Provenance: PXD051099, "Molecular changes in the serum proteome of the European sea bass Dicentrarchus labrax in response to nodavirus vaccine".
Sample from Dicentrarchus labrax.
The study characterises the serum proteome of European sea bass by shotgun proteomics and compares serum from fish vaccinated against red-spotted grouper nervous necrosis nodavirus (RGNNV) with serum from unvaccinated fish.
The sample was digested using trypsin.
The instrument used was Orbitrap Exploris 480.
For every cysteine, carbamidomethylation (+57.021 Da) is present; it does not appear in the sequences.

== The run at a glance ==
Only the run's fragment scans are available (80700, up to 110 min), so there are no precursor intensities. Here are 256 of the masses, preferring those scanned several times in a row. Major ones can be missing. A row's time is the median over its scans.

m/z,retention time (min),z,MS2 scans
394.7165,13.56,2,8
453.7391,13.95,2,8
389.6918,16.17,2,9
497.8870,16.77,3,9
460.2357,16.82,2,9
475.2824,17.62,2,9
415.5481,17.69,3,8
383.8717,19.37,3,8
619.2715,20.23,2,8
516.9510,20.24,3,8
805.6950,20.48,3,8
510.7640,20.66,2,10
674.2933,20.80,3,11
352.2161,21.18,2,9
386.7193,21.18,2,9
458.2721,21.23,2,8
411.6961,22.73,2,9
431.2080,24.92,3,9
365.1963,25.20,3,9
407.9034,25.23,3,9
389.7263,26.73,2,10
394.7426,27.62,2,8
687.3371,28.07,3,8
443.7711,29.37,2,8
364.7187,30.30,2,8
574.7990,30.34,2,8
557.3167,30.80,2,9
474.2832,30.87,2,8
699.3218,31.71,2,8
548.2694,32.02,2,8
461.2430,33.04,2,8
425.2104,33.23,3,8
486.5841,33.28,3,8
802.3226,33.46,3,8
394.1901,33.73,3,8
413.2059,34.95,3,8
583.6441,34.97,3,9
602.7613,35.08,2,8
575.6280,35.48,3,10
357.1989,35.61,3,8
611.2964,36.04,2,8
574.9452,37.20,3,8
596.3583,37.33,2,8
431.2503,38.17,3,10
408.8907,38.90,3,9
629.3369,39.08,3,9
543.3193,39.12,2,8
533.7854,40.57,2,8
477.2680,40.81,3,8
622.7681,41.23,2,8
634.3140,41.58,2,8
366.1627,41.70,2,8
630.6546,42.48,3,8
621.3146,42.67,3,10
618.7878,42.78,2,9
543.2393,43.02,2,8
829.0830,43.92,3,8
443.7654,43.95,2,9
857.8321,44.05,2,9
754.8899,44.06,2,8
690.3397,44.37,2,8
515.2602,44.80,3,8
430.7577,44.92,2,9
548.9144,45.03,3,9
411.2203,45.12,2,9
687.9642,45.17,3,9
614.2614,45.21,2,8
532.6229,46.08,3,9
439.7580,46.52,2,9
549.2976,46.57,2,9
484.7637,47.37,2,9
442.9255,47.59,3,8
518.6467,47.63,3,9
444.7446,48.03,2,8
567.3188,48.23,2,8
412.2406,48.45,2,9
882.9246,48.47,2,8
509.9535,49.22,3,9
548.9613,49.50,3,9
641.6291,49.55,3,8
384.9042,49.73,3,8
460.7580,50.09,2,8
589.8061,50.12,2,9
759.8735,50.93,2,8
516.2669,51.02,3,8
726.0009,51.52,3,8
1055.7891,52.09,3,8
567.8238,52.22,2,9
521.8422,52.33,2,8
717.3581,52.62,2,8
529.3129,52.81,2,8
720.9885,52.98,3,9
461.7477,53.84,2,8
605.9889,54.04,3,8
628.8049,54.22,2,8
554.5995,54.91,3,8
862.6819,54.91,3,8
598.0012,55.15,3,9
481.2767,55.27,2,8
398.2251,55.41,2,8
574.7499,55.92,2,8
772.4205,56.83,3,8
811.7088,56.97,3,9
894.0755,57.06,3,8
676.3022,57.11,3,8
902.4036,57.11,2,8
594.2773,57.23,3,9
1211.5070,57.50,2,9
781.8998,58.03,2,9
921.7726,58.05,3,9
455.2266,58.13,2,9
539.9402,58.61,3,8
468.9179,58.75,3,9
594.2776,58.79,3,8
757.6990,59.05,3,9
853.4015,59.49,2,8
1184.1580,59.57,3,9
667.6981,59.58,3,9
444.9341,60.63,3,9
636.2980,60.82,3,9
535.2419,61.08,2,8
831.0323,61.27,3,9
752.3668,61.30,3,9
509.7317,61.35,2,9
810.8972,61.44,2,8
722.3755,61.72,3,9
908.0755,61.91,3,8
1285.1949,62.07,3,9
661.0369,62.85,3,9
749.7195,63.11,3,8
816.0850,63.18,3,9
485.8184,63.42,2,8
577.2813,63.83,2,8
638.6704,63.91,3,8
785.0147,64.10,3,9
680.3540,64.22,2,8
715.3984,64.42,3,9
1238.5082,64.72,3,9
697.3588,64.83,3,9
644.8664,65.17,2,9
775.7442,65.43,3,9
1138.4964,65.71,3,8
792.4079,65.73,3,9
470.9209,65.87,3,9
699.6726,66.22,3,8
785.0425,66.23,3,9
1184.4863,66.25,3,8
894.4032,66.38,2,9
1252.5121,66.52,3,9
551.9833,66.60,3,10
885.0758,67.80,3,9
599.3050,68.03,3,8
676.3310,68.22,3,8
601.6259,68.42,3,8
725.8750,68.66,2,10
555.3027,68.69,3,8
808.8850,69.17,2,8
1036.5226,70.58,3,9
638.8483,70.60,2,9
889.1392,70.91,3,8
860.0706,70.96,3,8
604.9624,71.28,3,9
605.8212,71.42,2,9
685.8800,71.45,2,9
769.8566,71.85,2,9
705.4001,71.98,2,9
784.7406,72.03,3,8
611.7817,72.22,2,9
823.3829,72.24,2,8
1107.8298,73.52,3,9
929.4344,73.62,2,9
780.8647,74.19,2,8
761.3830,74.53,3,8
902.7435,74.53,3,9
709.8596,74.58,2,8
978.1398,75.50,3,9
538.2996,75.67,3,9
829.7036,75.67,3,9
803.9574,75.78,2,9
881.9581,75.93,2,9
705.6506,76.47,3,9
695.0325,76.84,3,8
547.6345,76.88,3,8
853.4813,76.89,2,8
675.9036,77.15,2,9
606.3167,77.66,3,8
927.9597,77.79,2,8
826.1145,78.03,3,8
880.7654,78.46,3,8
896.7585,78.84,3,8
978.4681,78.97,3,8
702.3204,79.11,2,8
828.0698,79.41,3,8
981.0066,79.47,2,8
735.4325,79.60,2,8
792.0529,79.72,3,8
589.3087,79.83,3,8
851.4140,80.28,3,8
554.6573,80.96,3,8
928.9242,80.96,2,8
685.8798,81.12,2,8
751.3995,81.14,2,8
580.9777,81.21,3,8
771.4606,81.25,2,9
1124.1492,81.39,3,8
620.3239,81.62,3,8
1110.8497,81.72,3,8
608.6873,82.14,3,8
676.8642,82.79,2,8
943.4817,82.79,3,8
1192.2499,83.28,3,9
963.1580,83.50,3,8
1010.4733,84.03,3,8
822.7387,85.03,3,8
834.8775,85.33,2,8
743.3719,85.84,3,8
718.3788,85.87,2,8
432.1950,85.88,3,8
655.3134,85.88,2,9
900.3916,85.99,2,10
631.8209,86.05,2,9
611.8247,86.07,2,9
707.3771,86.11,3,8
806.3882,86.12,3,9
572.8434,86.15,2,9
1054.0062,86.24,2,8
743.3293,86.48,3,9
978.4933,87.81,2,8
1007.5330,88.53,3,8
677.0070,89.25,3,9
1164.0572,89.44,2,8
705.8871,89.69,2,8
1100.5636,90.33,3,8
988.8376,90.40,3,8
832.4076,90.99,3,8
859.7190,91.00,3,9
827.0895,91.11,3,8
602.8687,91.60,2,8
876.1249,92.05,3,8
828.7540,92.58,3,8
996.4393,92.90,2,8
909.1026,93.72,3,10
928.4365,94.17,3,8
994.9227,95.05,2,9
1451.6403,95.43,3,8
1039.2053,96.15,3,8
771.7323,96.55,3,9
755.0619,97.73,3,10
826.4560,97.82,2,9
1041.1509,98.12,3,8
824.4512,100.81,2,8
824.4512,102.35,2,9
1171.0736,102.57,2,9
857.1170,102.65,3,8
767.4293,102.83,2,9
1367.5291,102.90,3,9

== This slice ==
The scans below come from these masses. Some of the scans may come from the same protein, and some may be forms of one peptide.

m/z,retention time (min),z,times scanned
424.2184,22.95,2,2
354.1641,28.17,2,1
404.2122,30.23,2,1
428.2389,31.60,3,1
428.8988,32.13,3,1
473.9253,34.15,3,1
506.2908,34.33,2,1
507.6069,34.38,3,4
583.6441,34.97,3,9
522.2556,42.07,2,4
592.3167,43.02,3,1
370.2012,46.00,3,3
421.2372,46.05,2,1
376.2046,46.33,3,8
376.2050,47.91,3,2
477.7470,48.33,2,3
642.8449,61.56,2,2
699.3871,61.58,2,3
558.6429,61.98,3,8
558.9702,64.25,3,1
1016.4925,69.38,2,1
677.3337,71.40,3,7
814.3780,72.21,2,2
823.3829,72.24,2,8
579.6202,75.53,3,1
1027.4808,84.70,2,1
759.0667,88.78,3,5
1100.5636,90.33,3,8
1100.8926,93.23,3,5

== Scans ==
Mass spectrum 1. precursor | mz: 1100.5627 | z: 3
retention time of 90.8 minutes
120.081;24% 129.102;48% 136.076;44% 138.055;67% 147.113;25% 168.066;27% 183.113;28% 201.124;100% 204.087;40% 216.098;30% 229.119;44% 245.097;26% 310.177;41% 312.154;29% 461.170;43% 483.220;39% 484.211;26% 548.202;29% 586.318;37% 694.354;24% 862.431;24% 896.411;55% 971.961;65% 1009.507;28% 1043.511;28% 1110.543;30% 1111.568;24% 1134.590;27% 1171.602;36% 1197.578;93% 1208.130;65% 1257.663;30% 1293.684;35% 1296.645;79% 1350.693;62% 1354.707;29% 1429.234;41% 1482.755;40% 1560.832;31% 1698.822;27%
Matched peaks: 120.081 imm(F), 129.102 y1-H2O, 136.076 imm(Y), 147.113 y1, 201.124 a2, 216.098 int. TN, 229.119 b2, 310.177 y2, 312.154 b3-H2O, 483.220 b5-H2O, 586.318 y4, 1043.511 y8, 1134.590 y18(2+), 1171.602 y9, 1208.130 y19(2+), 1257.663 y20(2+), 1350.693 y22(2+), 1560.832 y12
Proposed sequence: EVTNGVDAVFSYTDKIYLIKDDQVYIYK (prob. 90%)

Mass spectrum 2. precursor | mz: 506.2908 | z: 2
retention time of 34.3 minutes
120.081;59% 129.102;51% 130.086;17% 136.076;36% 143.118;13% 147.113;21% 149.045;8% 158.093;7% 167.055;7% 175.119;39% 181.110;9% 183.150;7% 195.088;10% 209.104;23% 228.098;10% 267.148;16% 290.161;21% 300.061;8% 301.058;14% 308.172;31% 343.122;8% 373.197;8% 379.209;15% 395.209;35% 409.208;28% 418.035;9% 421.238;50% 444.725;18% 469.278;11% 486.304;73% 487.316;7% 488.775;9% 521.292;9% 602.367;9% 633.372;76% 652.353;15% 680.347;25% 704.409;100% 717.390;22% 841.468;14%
Matched peaks: 120.081 imm(F), 143.118 a2, 158.093 y1-NH3, 175.119 y1, 181.110 int. HA-CO, 209.104 int. HA, 290.161 b3-H2O, 308.172 b3, 379.209 b4, 421.238 y7(2+), 469.278 y4-NH3, 486.304 y4, 633.372 y5, 704.409 y6, 841.468 y7
Proposed sequence: GLHAFPITR (prob. 99%)

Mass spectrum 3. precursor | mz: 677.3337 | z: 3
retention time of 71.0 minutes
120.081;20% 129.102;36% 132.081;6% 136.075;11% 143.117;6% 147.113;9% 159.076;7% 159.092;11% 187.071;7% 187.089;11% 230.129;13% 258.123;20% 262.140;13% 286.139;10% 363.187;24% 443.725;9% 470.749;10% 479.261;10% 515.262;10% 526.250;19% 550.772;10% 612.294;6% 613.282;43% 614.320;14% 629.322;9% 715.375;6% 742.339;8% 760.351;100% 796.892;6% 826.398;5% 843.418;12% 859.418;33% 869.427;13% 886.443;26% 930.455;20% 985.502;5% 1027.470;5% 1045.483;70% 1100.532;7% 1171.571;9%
Matched peaks: 120.081 imm(F), 129.102 y1-H2O, 136.075 imm(Y), 147.113 y1, 159.076 int. DA-CO, 159.092 imm(W), 187.071 int. DA, 230.129 a2, 258.123 b2, 262.140 y2, 286.139 int. VDA, 363.187 y3, 443.725 b8(2+), 515.262 b4, 526.250 y4, 550.772 b10(2+), 613.282 y5, 715.375 b6, 742.339 y6-H2O, 760.351 y6, 859.418 y7, 886.443 b8, 930.455 y8, 985.502 b9, 1027.470 y9-H2O, 1045.483 y9, 1100.532 b10, 1171.571 b11
Proposed sequence: AWKEVTNGVDAVFSYTDK (prob. 99%)

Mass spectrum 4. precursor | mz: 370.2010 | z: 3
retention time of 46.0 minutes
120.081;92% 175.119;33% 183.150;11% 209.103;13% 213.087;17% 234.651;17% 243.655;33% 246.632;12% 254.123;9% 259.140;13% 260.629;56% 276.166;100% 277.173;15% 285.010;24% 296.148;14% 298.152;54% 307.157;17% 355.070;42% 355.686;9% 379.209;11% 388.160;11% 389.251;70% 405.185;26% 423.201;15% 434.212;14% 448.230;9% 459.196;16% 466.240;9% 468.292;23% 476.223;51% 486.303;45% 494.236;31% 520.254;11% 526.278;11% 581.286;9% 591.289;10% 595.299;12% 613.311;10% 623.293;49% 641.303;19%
Matched peaks: -
Proposed sequence: none found

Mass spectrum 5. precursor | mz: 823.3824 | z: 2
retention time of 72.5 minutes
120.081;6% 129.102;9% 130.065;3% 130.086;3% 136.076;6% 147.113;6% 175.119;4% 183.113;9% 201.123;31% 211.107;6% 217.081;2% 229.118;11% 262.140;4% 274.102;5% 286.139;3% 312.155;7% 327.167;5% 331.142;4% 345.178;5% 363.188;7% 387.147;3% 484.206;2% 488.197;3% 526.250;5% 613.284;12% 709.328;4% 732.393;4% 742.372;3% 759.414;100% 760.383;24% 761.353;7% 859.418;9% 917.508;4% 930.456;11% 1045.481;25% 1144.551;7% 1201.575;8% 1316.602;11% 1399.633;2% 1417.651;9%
Compared with scan 3, the neutral mass is about 384.23 Da lighter. Recurring here: scan 3's y1, y2, y3, y4, y5, y7, y8 and y9.
Matched peaks: 120.081 imm(F), 129.102 y1-H2O, 130.086 y1-NH3, 136.076 imm(Y), 147.113 y1, 201.123 a2, 211.107 b2-H2O, 217.081 int. TN(deam), 229.118 b2, 262.140 y2, 274.102 int. TN(deam)G, 286.139 int. VDA, 312.155 b3-H2O, 345.178 y3-H2O, 363.188 y3, 484.206 b5-H2O, 526.250 y4, 613.284 y5, 709.328 y13(2+), 859.418 y7, 930.456 y8, 1045.481 y9, 1144.551 y10, 1201.575 y11, 1316.602 y12, 1399.633 y13-H2O, 1417.651 y13
Proposed sequence: EVTN(deam)GVDAVFSYTDK (prob. 99%)

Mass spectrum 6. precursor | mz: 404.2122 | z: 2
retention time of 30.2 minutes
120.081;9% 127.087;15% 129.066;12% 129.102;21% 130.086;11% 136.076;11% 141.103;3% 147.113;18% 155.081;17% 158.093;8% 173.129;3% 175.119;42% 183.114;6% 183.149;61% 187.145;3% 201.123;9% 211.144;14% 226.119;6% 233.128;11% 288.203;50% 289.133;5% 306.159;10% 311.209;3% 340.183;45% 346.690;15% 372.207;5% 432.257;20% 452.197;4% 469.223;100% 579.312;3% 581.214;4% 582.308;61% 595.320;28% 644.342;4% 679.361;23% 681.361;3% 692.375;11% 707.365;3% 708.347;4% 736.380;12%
Matched peaks: 127.087 int. GP-CO, 129.066 b2, 136.076 imm(Y), 155.081 int. GP, 158.093 y1-NH3, 175.119 y1, 183.149 int. PI-CO, 211.144 int. PI, 226.119 b3, 289.133 y2-NH3, 306.159 y2, 340.183 y5(2+), 452.197 y3-NH3, 469.223 y3, 582.308 y4, 679.361 y5, 736.380 y6
Proposed sequence: AGPIYMR (prob. 99%)

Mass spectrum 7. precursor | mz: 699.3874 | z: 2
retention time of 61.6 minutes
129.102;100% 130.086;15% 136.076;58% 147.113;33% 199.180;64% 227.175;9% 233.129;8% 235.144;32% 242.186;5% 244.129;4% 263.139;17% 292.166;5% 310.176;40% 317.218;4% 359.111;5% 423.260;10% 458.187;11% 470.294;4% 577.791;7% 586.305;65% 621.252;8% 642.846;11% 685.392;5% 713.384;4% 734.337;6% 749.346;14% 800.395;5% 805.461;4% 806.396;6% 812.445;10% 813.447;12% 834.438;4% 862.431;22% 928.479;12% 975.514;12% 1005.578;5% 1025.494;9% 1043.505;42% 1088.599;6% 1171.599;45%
Against scan 1, this peptide measures about 1901.91 Da lighter. Recurring here: scan 1's y1, y2, y8 and y9.
Matched peaks: 129.102 y1-H2O, 130.086 y1-NH3, 136.076 imm(Y), 147.113 y1, 199.180 a2, 227.175 b2, 235.144 int. VY-CO, 242.186 int. IK, 244.129 int. KD, 263.139 int. VY, 292.166 y2-H2O, 310.176 y2, 423.260 y3, 458.187 int. DDQV, 470.294 b4, 577.791 y9-NH3(2+), 586.305 y9(2+), 642.846 y10(2+), 685.392 y5, 713.384 b6, 812.445 b7, 813.447 y6, 928.479 y7, 975.514 b8, 1025.494 y8-H2O, 1043.505 y8, 1088.599 b9, 1171.599 y9
Proposed sequence: LIKDDQVYIYK (prob. 99%)

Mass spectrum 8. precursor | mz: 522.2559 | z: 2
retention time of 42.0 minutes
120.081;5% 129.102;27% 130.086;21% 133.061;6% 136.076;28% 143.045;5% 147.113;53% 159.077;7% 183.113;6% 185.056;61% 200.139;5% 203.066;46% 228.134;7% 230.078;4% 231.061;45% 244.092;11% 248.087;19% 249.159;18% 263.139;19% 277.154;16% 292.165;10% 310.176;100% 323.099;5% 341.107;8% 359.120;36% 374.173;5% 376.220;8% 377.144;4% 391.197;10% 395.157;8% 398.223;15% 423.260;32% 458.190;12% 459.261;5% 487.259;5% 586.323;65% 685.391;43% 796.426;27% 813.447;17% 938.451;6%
Compared with scan 7, the neutral mass is about 354.26 Da lighter. The peaks in common include scan 7's y1, y2, y3, y5 and y6. Moved by the same mass: that scan's b6 to 359.120 (b3 here), b7 to 458.190 (b4 here).
Matched peaks: 129.102 y1-H2O, 130.086 y1-NH3, 136.076 imm(Y), 147.113 y1, 200.139 int. QV-CO, 203.066 a2, 228.134 int. QV, 231.061 b2, 244.092 int. DQ, 249.159 int. YI-CO, 263.139 int. VY, 277.154 int. YI, 292.165 y2-H2O, 310.176 y2, 341.107 b3-H2O, 359.120 b3, 376.220 int. VYI, 391.197 int. QVY, 423.260 y3, 458.190 b4, 586.323 y4, 685.391 y5, 796.426 y6-NH3, 813.447 y6
Proposed sequence: DDQVYIYK (prob. 99%)

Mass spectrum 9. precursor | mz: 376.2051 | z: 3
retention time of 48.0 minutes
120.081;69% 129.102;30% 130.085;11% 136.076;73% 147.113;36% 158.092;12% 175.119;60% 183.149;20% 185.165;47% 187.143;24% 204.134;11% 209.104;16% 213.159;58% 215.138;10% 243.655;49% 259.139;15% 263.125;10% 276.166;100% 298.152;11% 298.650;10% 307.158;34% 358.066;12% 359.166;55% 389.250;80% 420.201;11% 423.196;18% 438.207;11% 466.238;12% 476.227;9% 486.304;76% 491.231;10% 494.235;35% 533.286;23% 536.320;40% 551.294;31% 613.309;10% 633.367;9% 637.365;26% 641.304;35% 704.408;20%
Compared with scan 2, this peptide measures about 115.03 Da heavier. Recurring here: scan 2's y1, y4, y5 and y6. Moved by the same mass: that scan's b3 to 423.196 (b4 here), b4 to 494.235 (b5 here).
Matched peaks: 120.081 imm(F), 158.092 y1-NH3, 175.119 y1, 187.143 int. IT-CO, 209.104 int. HA, 215.138 int. IT, 243.655 y4(2+), 259.139 y2-NH3, 276.166 y2, 389.250 y3, 423.196 b4, 466.238 a5, 476.227 b5-H2O, 486.304 y4, 494.235 b5, 613.309 a6, 633.367 y5, 641.304 b6, 704.408 y6
Proposed sequence: DGLHAFPITR (prob. 99%)

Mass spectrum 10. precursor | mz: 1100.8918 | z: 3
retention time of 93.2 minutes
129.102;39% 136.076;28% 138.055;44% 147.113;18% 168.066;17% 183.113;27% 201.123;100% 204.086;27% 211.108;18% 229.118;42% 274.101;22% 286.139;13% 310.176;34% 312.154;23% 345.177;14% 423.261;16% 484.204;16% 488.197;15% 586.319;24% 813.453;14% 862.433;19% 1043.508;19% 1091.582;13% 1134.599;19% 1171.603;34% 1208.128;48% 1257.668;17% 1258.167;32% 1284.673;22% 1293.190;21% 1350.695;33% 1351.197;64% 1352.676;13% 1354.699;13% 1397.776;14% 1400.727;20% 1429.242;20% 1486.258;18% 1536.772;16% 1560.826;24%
Against scan 1, this peptide measures about 0.99 Da heavier. Shared peaks include that scan's y4, y8, y9, y12, y18(2+), y19(2+), y20(2+) and y22(2+).
Matched peaks: 129.102 y1-H2O, 136.076 imm(Y), 147.113 y1, 201.123 a2, 211.108 b2-H2O, 229.118 b2, 274.101 int. TN(deam)G, 286.139 int. VDA, 310.176 y2, 312.154 b3-H2O, 345.177 int. TDK, 423.261 y3, 484.204 b5-H2O, 586.319 y4, 813.453 y6, 1043.508 y8, 1134.599 y18(2+), 1171.603 y9, 1208.128 y19(2+), 1257.668 y20(2+), 1258.167 y20(2+) iso1, 1284.673 y10, 1293.190 y21(2+), 1350.695 y22(2+), 1351.197 y22(2+) iso1, 1397.776 y11, 1486.258 y25(2+), 1536.772 y26(2+), 1560.826 y12
Proposed sequence: EVTN(deam)GVDAVFSYTDKIYLIKDDQVYIYK (prob. 70%)

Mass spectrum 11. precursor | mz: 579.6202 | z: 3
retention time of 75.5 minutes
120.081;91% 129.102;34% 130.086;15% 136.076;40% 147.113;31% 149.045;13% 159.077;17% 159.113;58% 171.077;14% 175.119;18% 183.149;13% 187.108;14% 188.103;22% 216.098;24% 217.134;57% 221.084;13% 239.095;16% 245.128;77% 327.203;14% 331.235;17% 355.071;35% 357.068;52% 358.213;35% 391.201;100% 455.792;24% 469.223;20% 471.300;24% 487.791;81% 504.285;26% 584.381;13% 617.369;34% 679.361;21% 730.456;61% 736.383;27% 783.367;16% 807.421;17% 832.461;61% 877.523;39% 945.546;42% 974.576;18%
Relative to scan 6, this peptide measures about 929.43 Da heavier. The peaks in common include scan 6's y1, y3, y5 and y6.
Matched peaks: 120.081 imm(F), 136.076 imm(Y), 159.077 a2, 175.119 y1, 216.098 a3, 469.223 y3, 679.361 y5, 736.383 y6, 783.367 b7, 807.421 y7
Proposed sequence: DAGKTYFFAGPIYMR (prob. 90%)

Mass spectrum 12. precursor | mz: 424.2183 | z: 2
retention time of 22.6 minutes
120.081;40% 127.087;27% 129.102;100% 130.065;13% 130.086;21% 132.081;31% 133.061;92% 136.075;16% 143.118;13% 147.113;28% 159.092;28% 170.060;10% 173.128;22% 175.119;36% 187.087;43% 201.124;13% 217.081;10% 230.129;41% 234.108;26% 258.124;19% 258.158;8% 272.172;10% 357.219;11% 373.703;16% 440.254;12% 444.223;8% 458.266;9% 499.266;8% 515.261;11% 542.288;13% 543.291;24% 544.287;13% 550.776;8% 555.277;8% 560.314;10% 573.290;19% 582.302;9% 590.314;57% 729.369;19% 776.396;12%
Matched peaks: 133.061 y1, 159.092 imm(W), 217.081 y2-NH3, 230.129 a2, 234.108 y2, 258.124 b2, 444.223 int. WKE, 515.261 b4, 543.291 int. WKEV, 573.290 y5-NH3, 590.314 y5, 776.396 y6
Proposed sequence: AWKEVTN (prob. 98%)

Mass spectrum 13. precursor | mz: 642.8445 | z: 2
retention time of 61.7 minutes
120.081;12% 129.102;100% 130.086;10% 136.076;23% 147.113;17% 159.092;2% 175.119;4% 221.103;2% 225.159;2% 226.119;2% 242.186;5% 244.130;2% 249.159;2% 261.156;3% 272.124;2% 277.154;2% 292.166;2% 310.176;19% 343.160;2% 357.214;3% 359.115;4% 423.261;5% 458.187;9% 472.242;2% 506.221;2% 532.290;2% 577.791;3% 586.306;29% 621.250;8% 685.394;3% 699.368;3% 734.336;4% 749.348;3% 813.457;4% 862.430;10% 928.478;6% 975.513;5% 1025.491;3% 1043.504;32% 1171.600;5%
Against scan 7, this peptide measures about 113.09 Da lighter. Shared peaks include scan 7's y2, y3, y5, y6, y7, y8, y9 and y9(2+). Shifted by that mass: that scan's b4 to 357.214 (b3 here), b7 to 699.368 (b6 here), b8 to 862.430 (b7 here), b9 to 975.513 (b8 here).
Matched peaks: 129.102 y1-H2O, 130.086 y1-NH3, 136.076 imm(Y), 147.113 y1, 225.159 b2-NH3, 242.186 b2, 244.130 int. KD, 249.159 int. YI-CO, 277.154 int. YI, 292.166 y2-H2O, 310.176 y2, 343.160 int. DQV, 357.214 b3, 423.261 y3, 458.187 int. DDQV, 472.242 b4, 577.791 y9-NH3(2+), 586.306 y9(2+), 685.394 y5, 699.368 b6, 813.457 y6, 862.430 b7, 928.478 y7, 975.513 b8, 1025.491 y8-H2O, 1043.504 y8, 1171.600 y9
Proposed sequence: IKDDQVYIYK (prob. 99%)

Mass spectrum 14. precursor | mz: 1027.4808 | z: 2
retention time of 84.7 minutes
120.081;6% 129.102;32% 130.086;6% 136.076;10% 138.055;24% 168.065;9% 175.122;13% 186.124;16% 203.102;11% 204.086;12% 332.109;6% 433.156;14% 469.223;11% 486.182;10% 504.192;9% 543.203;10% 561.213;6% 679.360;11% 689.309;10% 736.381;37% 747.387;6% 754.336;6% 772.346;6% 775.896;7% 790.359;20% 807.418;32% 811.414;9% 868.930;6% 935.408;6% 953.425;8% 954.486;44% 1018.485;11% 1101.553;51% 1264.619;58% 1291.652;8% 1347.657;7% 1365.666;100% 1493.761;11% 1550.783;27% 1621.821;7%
Relative to scan 11, this peptide measures about 317.11 Da heavier. The peaks in common include that scan's y1, y3, y5, y6 and y7.
Matched peaks: 120.081 imm(F), 136.076 imm(Y), 175.122 y1, 186.124 int. GK, 203.102 b2, 332.109 int. TDD, 433.156 b4, 469.223 y3, 486.182 b5-H2O, 504.192 b5, 543.203 b6-H2O, 561.213 b6, 679.360 y5, 689.309 b7, 736.381 y6, 747.387 y12(2+), 772.346 b8-H2O, 775.896 y13(2+), 790.359 b8, 807.418 y7, 811.414 y14(2+), 868.930 y15(2+), 935.408 b9-H2O, 953.425 b9, 954.486 y8, 1018.485 p-H2O(2+), 1101.553 y9, 1264.619 y10, 1347.657 y11-H2O, 1365.666 y11, 1493.761 y12, 1550.783 y13, 1621.821 y14
Proposed sequence: TTDDAGKTYFFAGPIYMR (prob. 90%)

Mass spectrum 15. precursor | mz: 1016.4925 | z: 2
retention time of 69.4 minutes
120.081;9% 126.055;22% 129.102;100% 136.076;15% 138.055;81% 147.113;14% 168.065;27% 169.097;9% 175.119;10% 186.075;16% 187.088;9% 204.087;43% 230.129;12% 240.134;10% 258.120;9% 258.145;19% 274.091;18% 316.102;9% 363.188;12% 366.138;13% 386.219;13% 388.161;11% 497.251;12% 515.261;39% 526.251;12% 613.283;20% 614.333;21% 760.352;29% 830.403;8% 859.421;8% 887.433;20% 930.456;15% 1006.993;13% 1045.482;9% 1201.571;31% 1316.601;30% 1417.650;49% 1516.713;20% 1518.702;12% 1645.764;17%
Matched peaks: 120.081 imm(F), 129.102 y1-H2O, 136.076 imm(Y), 147.113 y1, 230.129 a2, 240.134 int. KE-H2O, 258.120 b2, 258.145 int. KE, 363.188 y3, 386.219 b3, 497.251 b4-H2O, 515.261 b4, 526.251 y4, 613.283 y5, 614.333 b5, 760.352 y6, 830.403 b7, 859.421 y7, 887.433 b8, 930.456 y8, 1006.993 p-H2O(2+), 1045.482 y9, 1201.571 y11, 1316.601 y12, 1417.650 y13, 1516.713 y14, 1645.764 y15
Proposed sequence: AWKEVTN(deam)GVDAVFSYTDK with an M+1 precursor (prob. 90%)

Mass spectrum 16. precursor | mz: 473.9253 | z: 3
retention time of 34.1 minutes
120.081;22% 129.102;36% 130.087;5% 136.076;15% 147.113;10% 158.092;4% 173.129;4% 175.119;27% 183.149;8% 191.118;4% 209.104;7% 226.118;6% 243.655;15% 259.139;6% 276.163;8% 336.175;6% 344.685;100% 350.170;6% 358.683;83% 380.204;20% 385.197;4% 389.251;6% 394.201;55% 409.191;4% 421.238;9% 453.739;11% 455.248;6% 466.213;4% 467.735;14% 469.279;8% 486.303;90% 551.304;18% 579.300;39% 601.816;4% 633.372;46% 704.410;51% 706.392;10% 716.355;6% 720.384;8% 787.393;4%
Relative to scan 9, this peptide measures about 293.16 Da heavier. The peaks in common include scan 9's y1, y2, y3, y4, y4(2+), y5 and y6. Moved by the same mass: that scan's b4 to 716.355 (b6 here), b5 to 787.393 (b7 here).
Matched peaks: 120.081 imm(F), 158.092 y1-NH3, 175.119 y1, 209.104 int. HA, 243.655 y4(2+), 259.139 y2-NH3, 276.163 y2, 350.170 b6-NH3(2+), 358.683 b6(2+), 385.197 b7-H2O(2+), 389.251 y3, 394.201 b7(2+), 409.191 b3, 421.238 y7(2+), 466.213 b4, 467.735 b8(2+), 469.279 y4-NH3, 486.303 y4, 551.304 a5, 579.300 b5, 633.372 y5, 704.410 y6, 716.355 b6, 787.393 b7
Proposed sequence: HRDGLHAFPITR (prob. 99%)

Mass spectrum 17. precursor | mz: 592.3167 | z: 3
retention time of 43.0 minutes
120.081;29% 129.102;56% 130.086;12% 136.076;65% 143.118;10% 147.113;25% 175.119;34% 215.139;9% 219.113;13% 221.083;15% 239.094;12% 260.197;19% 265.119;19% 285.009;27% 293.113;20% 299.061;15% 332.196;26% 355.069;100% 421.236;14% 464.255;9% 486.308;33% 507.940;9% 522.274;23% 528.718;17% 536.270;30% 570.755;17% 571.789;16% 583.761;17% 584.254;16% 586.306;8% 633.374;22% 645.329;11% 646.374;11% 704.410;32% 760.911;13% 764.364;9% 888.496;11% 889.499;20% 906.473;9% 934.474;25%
Relative to scan 16, the neutral mass is about 355.17 Da heavier. The peaks in common include that scan's y1, y4, y5, y6 and y7(2+). Moved by the same mass, divided by the ion's charge: that scan's b3 to 764.364 (b6 here), b5 to 934.474 (b8 here), b6(2+) to 536.270 (b9(2+) here), b7(2+) to 571.789 (b10(2+) here), b8(2+) to 645.329 (b11(2+) here).
Matched peaks: 120.081 imm(F), 175.119 y1, 421.236 y7(2+), 486.308 y4, 536.270 b9(2+), 571.789 b10(2+), 586.306 p-H2O(3+), 633.374 y5, 645.329 b11(2+), 704.410 y6, 760.911 y13(2+), 764.364 b6, 934.474 b8
Proposed sequence: (+26)-LDTHRDGLHAFPITR (prob. 80%)

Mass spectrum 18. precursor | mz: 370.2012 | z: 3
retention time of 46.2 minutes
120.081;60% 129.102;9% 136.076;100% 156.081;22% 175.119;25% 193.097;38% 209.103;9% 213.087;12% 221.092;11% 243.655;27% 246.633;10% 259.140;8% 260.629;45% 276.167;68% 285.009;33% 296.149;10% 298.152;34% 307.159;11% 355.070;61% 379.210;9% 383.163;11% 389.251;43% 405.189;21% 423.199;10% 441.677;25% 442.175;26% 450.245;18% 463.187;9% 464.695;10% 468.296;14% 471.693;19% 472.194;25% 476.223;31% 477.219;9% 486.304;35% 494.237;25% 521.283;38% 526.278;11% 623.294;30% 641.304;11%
Matched peaks: -
Proposed sequence: no reliable match

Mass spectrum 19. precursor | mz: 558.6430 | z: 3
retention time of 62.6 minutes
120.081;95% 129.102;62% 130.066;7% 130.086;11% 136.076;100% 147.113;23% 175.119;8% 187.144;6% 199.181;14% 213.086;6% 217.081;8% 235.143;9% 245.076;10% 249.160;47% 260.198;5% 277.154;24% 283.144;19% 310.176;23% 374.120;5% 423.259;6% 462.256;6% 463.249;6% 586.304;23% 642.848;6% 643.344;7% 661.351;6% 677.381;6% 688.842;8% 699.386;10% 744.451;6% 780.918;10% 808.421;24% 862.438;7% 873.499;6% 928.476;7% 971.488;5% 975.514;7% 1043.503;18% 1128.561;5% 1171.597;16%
Compared with scan 7, the neutral mass is about 276.15 Da heavier. Recurring here: scan 7's y1, y2, y3, y7, y8, y9, y9(2+) and y10(2+).
Matched peaks: 129.102 y1-H2O, 130.086 y1-NH3, 136.076 imm(Y), 147.113 y1, 249.160 a2, 277.154 b2, 310.176 y2, 423.259 y3, 586.304 y9(2+), 642.848 y10(2+), 699.386 y11(2+), 780.918 y12(2+), 928.476 y7, 1043.503 y8, 1171.597 y9
Proposed sequence: IYLIKDDQVYIYK (prob. 99%)

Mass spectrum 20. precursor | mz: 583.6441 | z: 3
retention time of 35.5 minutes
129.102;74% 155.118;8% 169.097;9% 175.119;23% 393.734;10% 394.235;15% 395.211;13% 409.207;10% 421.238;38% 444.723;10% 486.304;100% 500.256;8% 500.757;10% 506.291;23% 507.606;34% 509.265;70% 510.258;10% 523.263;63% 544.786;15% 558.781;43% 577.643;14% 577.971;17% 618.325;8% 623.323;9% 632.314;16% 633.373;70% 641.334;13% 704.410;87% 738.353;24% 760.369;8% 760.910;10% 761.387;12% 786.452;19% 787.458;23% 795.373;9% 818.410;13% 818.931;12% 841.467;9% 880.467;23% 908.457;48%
Compared with scan 16, the neutral mass is about 329.16 Da heavier. The peaks in common include scan 16's y1, y4, y5, y6 and y7(2+). Moved by the same mass, divided by the ion's charge: that scan's b3 to 738.353 (b6 here), b4 to 795.373 (b7 here), b5 to 908.457 (b8 here), b6(2+) to 523.263 (b9(2+) here), b7(2+) to 558.781 (b10(2+) here).
Matched peaks: 175.119 y1, 421.238 y7(2+), 486.304 y4, 506.291 y9(2+), 507.606 y13(3+), 523.263 b9(2+), 558.781 b10(2+), 577.643 p-H2O(3+), 577.971 p-NH3(3+), 623.323 b5, 632.314 b11(2+), 633.373 y5, 704.410 y6, 738.353 b6, 760.910 y13(2+), 795.373 b7, 841.467 y7, 880.467 a8, 908.457 b8
Proposed sequence: LDTHRDGLHAFPITR (prob. 99%)

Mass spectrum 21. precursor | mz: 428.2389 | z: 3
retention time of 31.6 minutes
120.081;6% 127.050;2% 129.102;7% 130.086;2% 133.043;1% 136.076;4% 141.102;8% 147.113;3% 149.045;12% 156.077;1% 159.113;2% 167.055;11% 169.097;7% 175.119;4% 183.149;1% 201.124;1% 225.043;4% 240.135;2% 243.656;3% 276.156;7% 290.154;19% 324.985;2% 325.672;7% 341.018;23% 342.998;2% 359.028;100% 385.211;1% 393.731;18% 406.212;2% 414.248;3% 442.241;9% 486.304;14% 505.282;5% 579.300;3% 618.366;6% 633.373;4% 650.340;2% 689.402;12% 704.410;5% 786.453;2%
Against scan 16, the neutral mass is about 137.06 Da lighter. Recurring here: that scan's y1, y4, y4(2+), y5 and y6. Shifted by that mass, divided by the ion's charge: scan 16's b5 to 442.241 (b4 here), b6 to 579.300 (b5 here), b6(2+) to 290.154 (b5(2+) here), b7 to 650.340 (b6 here), b7(2+) to 325.672 (b6(2+) here).
Matched peaks: 120.081 imm(F), 156.077 b3-H2O(2+), 175.119 y1, 243.656 y4(2+), 290.154 b5(2+), 325.672 b6(2+), 414.248 a4, 442.241 b4, 486.304 y4, 579.300 b5, 633.373 y5, 650.340 b6, 704.410 y6
Proposed sequence: RDGLHAFPITR (prob. 99%)

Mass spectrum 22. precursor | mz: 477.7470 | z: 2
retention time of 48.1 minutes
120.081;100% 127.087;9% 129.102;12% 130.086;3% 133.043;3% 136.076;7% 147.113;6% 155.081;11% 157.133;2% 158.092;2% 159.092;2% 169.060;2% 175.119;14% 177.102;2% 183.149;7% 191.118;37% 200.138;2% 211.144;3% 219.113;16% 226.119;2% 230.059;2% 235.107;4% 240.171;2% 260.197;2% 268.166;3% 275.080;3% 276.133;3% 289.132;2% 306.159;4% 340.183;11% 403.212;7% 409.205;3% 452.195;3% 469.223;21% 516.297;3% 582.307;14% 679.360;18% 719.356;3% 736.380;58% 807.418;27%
Compared with scan 6, the neutral mass is about 147.07 Da heavier. Shared peaks include that scan's y1, y2, y3, y4, y5, y5(2+) and y6. Shifted by that mass: that scan's b2 to 276.133 (b3 here).
Matched peaks: 120.081 imm(F), 127.087 int. GP-CO, 136.076 imm(Y), 155.081 int. GP, 158.092 y1-NH3, 175.119 y1, 183.149 int. PI-CO, 191.118 a2, 211.144 int. PI, 219.113 b2, 226.119 int. AGP, 268.166 int. GPI, 276.133 b3, 289.132 y2-NH3, 306.159 y2, 340.183 y5(2+), 452.195 y3-NH3, 469.223 y3, 582.307 y4, 679.360 y5, 719.356 y6-NH3, 736.380 y6, 807.418 y7
Proposed sequence: FAGPIYMR (prob. 99%)

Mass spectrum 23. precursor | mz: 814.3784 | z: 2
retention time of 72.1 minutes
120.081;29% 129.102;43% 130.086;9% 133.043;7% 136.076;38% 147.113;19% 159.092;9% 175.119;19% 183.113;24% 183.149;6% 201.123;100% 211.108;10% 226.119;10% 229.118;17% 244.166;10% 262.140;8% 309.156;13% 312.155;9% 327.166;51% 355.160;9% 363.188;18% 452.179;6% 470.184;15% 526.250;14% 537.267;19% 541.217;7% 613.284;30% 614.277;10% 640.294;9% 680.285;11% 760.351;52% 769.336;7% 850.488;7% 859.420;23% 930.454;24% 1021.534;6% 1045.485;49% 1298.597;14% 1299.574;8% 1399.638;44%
Compared with scan 5, this peptide measures about 18.01 Da lighter. The peaks in common include scan 5's y1, y2, y3, y4, y5, y7, y8 and y9. Shifted by that mass: that scan's y12 to 1298.597, y13 to 1399.638.
Matched peaks: 120.081 imm(F), 129.102 y1-H2O, 130.086 y1-NH3, 136.076 imm(Y), 147.113 y1, 201.123 a2, 211.108 b2-H2O, 229.118 b2, 262.140 y2, 312.155 b3-H2O, 355.160 int. VTN(-nh3)G, 363.188 y3, 526.250 y4, 613.284 y5, 680.285 b7-H2O, 760.351 y6, 769.336 b8, 859.420 y7, 930.454 y8, 1045.485 y9, 1298.597 y12, 1399.638 y13
Proposed sequence: EVTN(-nh3)GVDAVFSYTDK (prob. 70%)

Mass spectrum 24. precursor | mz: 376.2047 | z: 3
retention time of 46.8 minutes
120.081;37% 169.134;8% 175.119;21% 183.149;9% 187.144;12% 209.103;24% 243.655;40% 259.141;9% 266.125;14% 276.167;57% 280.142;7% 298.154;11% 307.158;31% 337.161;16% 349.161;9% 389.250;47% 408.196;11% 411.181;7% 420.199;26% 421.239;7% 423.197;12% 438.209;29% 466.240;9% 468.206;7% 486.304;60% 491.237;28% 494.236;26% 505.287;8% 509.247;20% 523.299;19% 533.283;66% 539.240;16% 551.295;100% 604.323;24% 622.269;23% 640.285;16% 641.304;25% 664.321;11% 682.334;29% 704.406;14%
Same precursor as scan 9. Shared peaks include that scan's b5, b6, y1, y2, y3, y4, y4(2+) and y6.
Matched peaks: 120.081 imm(F), 175.119 y1, 243.655 y4(2+), 259.141 y2-NH3, 276.167 y2, 389.250 y3, 421.239 y7(2+), 423.197 b4, 466.240 a5, 486.304 y4, 494.236 b5, 641.304 b6, 704.406 y6
Proposed sequence: DGLHAFPITR (prob. 99%)

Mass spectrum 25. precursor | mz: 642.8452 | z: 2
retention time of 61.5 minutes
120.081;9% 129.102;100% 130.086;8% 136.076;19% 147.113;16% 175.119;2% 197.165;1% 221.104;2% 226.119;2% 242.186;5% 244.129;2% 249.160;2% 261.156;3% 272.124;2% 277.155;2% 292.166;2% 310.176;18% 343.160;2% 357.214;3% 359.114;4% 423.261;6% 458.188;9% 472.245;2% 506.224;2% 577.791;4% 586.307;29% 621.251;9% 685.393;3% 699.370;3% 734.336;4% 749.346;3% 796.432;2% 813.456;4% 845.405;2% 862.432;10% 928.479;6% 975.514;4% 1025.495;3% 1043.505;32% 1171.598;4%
The same precursor as scan 13 and at about the same time. Shared peaks include that scan's y2, y3, y5, y6, y7, y8, y9 and y9(2+).
Matched peaks: 129.102 y1-H2O, 130.086 y1-NH3, 136.076 imm(Y), 147.113 y1, 242.186 b2, 244.129 int. KD, 249.160 int. YI-CO, 277.155 int. YI, 292.166 y2-H2O, 310.176 y2, 343.160 int. DQV, 357.214 b3, 423.261 y3, 458.188 int. DDQV, 472.245 b4, 506.224 int. DQVY, 577.791 y9-NH3(2+), 586.307 y9(2+), 685.393 y5, 699.370 b6, 796.432 y6-NH3, 813.456 y6, 845.405 b7-NH3, 862.432 b7, 928.479 y7, 975.514 b8, 1025.495 y8-H2O, 1043.505 y8, 1171.598 y9
Proposed sequence: IKDDQVYIYK (prob. 99%)

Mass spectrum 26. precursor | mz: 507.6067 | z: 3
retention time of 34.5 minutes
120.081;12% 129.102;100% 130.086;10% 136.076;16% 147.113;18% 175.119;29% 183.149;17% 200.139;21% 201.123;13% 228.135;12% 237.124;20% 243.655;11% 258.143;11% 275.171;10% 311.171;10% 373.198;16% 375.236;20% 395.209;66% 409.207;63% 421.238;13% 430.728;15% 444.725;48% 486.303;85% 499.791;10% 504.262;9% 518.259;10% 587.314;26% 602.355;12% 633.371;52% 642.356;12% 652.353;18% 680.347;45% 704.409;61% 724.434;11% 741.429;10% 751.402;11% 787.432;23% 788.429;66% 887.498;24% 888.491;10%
Compared with scan 16, this peptide measures about 101.04 Da heavier. Recurring here: scan 16's y1, y4, y4(2+), y5, y6 and y7(2+). Shifted by that mass, divided by the ion's charge: scan 16's b5 to 680.347 (b6 here), b6(2+) to 409.207 (b7(2+) here), b7(2+) to 444.725 (b8(2+) here), b8(2+) to 518.259 (b9(2+) here).
Matched peaks: 120.081 imm(F), 175.119 y1, 243.655 y4(2+), 409.207 b7(2+), 421.238 y7(2+), 444.725 b8(2+), 486.303 y4, 518.259 b9(2+), 633.371 y5, 652.353 a6, 680.347 b6, 704.409 y6
Proposed sequence: THRDGLHAFPITR (prob. 99%)

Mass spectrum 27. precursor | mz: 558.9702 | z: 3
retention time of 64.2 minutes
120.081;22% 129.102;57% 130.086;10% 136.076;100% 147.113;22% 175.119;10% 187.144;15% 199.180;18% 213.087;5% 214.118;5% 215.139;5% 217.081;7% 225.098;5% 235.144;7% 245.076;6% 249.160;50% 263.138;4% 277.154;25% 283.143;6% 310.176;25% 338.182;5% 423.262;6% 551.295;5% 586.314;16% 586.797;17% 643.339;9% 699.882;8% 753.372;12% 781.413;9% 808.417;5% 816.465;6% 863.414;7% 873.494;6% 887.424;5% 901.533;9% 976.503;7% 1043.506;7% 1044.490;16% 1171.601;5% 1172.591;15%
Compared with scan 19, this peptide measures about 0.98 Da heavier. The peaks in common include scan 19's b2, y1, y2 and y3. Shifted by that mass, divided by the ion's charge: that scan's y8 to 1044.490, y9 to 1172.591, y9(2+) to 586.797, y10(2+) to 643.339, y11(2+) to 699.882.
Matched peaks: 129.102 y1-H2O, 130.086 y1-NH3, 136.076 imm(Y), 147.113 y1, 217.081 int. DQ(deam)-CO, 235.144 int. VY-CO, 245.076 int. DQ(deam), 249.160 a2, 263.138 int. VY, 277.154 b2, 310.176 y2, 423.262 y3, 586.797 y9(2+), 643.339 y10(2+), 699.882 y11(2+), 781.413 y12(2+), 1044.490 y8, 1172.591 y9
Proposed sequence: IYLIKDDQ(deam)VYIYK (prob. 95%)

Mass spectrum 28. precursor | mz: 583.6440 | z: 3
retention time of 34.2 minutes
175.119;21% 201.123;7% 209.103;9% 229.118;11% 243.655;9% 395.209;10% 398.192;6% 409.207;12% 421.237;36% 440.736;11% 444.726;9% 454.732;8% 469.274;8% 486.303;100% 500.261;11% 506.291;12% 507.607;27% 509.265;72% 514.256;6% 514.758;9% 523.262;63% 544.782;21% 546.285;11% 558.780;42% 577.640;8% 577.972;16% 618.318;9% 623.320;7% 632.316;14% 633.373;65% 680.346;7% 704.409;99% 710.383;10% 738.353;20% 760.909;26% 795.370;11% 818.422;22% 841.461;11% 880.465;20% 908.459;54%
The same precursor as scan 20. Recurring here: that scan's y4, y5, y6, y7, y7(2+), y9(2+), y13(2+) and y13(3+).
Matched peaks: 175.119 y1, 201.123 a2, 209.103 int. HA, 229.118 b2, 243.655 y4(2+), 398.192 b7(2+), 421.237 y7(2+), 454.732 b8(2+), 469.274 y4-NH3, 486.303 y4, 506.291 y9(2+), 507.607 y13(3+), 514.256 b9-H2O(2+), 523.262 b9(2+), 558.780 b10(2+), 577.640 p-H2O(3+), 577.972 p-NH3(3+), 623.320 b5, 632.316 b11(2+), 633.373 y5, 704.409 y6, 710.383 y12(2+), 738.353 b6, 760.909 y13(2+), 795.370 b7, 818.422 y14(2+), 841.461 y7, 880.465 a8, 908.459 b8
Proposed sequence: LDTHRDGLHAFPITR (prob. 99%)

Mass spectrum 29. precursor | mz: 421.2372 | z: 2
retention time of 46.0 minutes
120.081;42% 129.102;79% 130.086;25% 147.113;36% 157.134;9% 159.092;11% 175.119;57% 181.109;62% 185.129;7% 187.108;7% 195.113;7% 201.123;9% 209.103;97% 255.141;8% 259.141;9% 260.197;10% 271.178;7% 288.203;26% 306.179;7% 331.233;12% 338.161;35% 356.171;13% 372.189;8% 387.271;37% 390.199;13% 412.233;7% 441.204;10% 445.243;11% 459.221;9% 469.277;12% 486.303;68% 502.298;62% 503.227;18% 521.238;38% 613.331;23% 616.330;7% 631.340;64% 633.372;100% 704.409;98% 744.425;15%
Against scan 2, this peptide measures about 170.11 Da lighter. The peaks in common include scan 2's y1, y4, y5 and y6. Moved by the same mass: scan 2's b4 to 209.103 (b2 here).
Matched peaks: 120.081 imm(F), 175.119 y1, 181.109 a2, 209.103 b2, 259.141 y2-NH3, 338.161 b3-H2O, 356.171 b3, 412.233 p-H2O(2+), 469.277 y4-NH3, 486.303 y4, 633.372 y5, 704.409 y6
Proposed sequence: HAFPITR (prob. 95%)

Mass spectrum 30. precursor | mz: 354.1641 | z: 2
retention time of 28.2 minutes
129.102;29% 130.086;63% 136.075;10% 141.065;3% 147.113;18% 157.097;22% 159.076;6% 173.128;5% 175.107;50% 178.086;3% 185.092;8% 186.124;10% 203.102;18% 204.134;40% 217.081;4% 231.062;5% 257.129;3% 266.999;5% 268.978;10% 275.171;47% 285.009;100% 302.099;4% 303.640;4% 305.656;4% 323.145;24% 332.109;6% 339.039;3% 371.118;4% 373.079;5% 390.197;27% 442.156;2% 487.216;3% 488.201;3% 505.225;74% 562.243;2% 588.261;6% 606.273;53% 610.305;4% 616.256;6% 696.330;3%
Matched peaks: 129.102 y1-H2O, 130.086 y1-NH3, 147.113 y1, 175.107 a2, 185.092 b2-H2O, 186.124 y2-H2O, 203.102 b2, 204.134 y2, 217.081 int. TD, 231.062 int. DD, 275.171 y3, 302.099 int. DDA, 303.640 y6(2+), 332.109 int. TDD, 390.197 y4, 487.216 y5-H2O, 488.201 y5-NH3, 505.225 y5, 588.261 y6-H2O, 606.273 y6
Proposed sequence: TTDDAGK (prob. 99%)

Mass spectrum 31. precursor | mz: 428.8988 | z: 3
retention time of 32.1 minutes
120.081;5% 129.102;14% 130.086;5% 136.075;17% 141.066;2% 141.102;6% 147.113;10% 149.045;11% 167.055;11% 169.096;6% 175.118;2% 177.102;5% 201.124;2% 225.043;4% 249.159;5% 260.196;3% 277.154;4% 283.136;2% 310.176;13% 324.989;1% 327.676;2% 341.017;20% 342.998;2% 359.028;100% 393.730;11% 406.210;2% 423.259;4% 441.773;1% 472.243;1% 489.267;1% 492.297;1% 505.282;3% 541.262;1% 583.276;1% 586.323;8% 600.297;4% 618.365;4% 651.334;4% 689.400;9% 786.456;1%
Same neutral mass as scan 13, in a different charge state, but 30 min earlier. Shared peaks include scan 13's b4, y1, y2 and y3.
Matched peaks: 129.102 y1-H2O, 130.086 y1-NH3, 136.075 imm(Y), 147.113 y1, 310.176 y2, 423.259 y3, 472.243 b4, 583.276 b5-NH3, 586.323 y4, 600.297 b5
Proposed sequence: IKDDQVYIYK (prob. 99%)

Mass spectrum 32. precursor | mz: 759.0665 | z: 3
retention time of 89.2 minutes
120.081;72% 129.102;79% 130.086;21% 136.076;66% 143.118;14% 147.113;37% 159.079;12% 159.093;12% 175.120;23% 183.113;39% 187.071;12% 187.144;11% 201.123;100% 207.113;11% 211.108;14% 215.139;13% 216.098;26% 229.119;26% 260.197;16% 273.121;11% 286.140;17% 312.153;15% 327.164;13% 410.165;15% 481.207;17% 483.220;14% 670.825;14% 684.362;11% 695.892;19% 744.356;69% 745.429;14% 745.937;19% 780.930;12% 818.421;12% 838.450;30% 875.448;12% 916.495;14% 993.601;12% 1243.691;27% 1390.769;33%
Against scan 1, this peptide measures about 1024.49 Da lighter. The peaks in common include scan 1's b2 and y1. Moved by the same mass, divided by the ion's charge: that scan's y19(2+) to 695.892 (y11(2+) here), y22(2+) to 838.450 (y14(2+) here).
Matched peaks: 120.081 imm(F), 129.102 y1-H2O, 130.086 y1-NH3, 136.076 imm(Y), 147.113 y1, 187.071 int. DA, 187.144 y3(2+), 201.123 a2, 211.108 b2-H2O, 216.098 int. TN, 229.119 b2, 260.197 y2, 273.121 int. TNG, 286.140 int. VDA, 312.153 b3-H2O, 483.220 b5-H2O, 695.892 y11(2+), 780.930 y13(2+), 838.450 y14(2+), 916.495 y16(2+), 993.601 y8, 1243.691 y10, 1390.769 y11
Proposed sequence: EVTNGVDAVFSYTDKIYLIK (prob. 99%)

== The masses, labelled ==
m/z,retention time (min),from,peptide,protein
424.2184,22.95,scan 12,AWKEVTN,hpxb
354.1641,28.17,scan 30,TTDDAGK,hpxb
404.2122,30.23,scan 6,AGPIYMR,hpxb
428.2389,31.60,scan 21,RDGLHAFPITR,hpxb
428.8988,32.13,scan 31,IKDDQVYIYK,hpxb
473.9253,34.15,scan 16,HRDGLHAFPITR,hpxb
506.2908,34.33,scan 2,GLHAFPITR,hpxb
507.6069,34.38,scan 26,THRDGLHAFPITR,hpxb
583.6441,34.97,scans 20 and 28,LDTHRDGLHAFPITR,hpxb
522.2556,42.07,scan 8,DDQVYIYK,hpxb
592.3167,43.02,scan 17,(+26)-LDTHRDGLHAFPITR (uncertain),"hpxb, if the peptide is right"
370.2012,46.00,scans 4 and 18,unassigned,-
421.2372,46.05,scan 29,HAFPITR,hpxb
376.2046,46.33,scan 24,DGLHAFPITR,hpxb
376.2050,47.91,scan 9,DGLHAFPITR,hpxb
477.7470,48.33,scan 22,FAGPIYMR,hpxb
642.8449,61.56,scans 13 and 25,IKDDQVYIYK,hpxb
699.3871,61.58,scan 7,LIKDDQVYIYK,hpxb
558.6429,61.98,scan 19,IYLIKDDQVYIYK,hpxb
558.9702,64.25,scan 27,IYLIKDDQ(deam)VYIYK,hpxb
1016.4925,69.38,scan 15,AWKEVTN(deam)GVDAVFSYTDK with an M+1 precursor,hpxb
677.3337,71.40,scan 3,AWKEVTNGVDAVFSYTDK,hpxb
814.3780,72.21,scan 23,EVTN(-nh3)GVDAVFSYTDK (uncertain),"hpxb, if the peptide is right"
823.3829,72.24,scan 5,EVTN(deam)GVDAVFSYTDK,hpxb
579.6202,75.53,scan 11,DAGKTYFFAGPIYMR,hpxb
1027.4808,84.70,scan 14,TTDDAGKTYFFAGPIYMR,hpxb
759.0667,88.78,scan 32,EVTNGVDAVFSYTDKIYLIK,hpxb
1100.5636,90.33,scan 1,EVTNGVDAVFSYTDKIYLIKDDQVYIYK,hpxb
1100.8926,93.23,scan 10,EVTN(deam)GVDAVFSYTDKIYLIKDDQVYIYK (uncertain),"hpxb, if the peptide is right"

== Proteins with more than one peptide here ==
- Scans 1, 2, 3, 5, 6, 7, 8, 9, 11, 12, 13, 14, 15, 16, 19, 20, 21, 22, 24, 25, 26, 27, 28, 29, 30, 31 and 32: 21 peptides of Hemopexin (hpxb, A0A8C4HWD1). These scans cover residues 270-333 of its 449 residues. Scans 10, 17 and 23 may belong here too.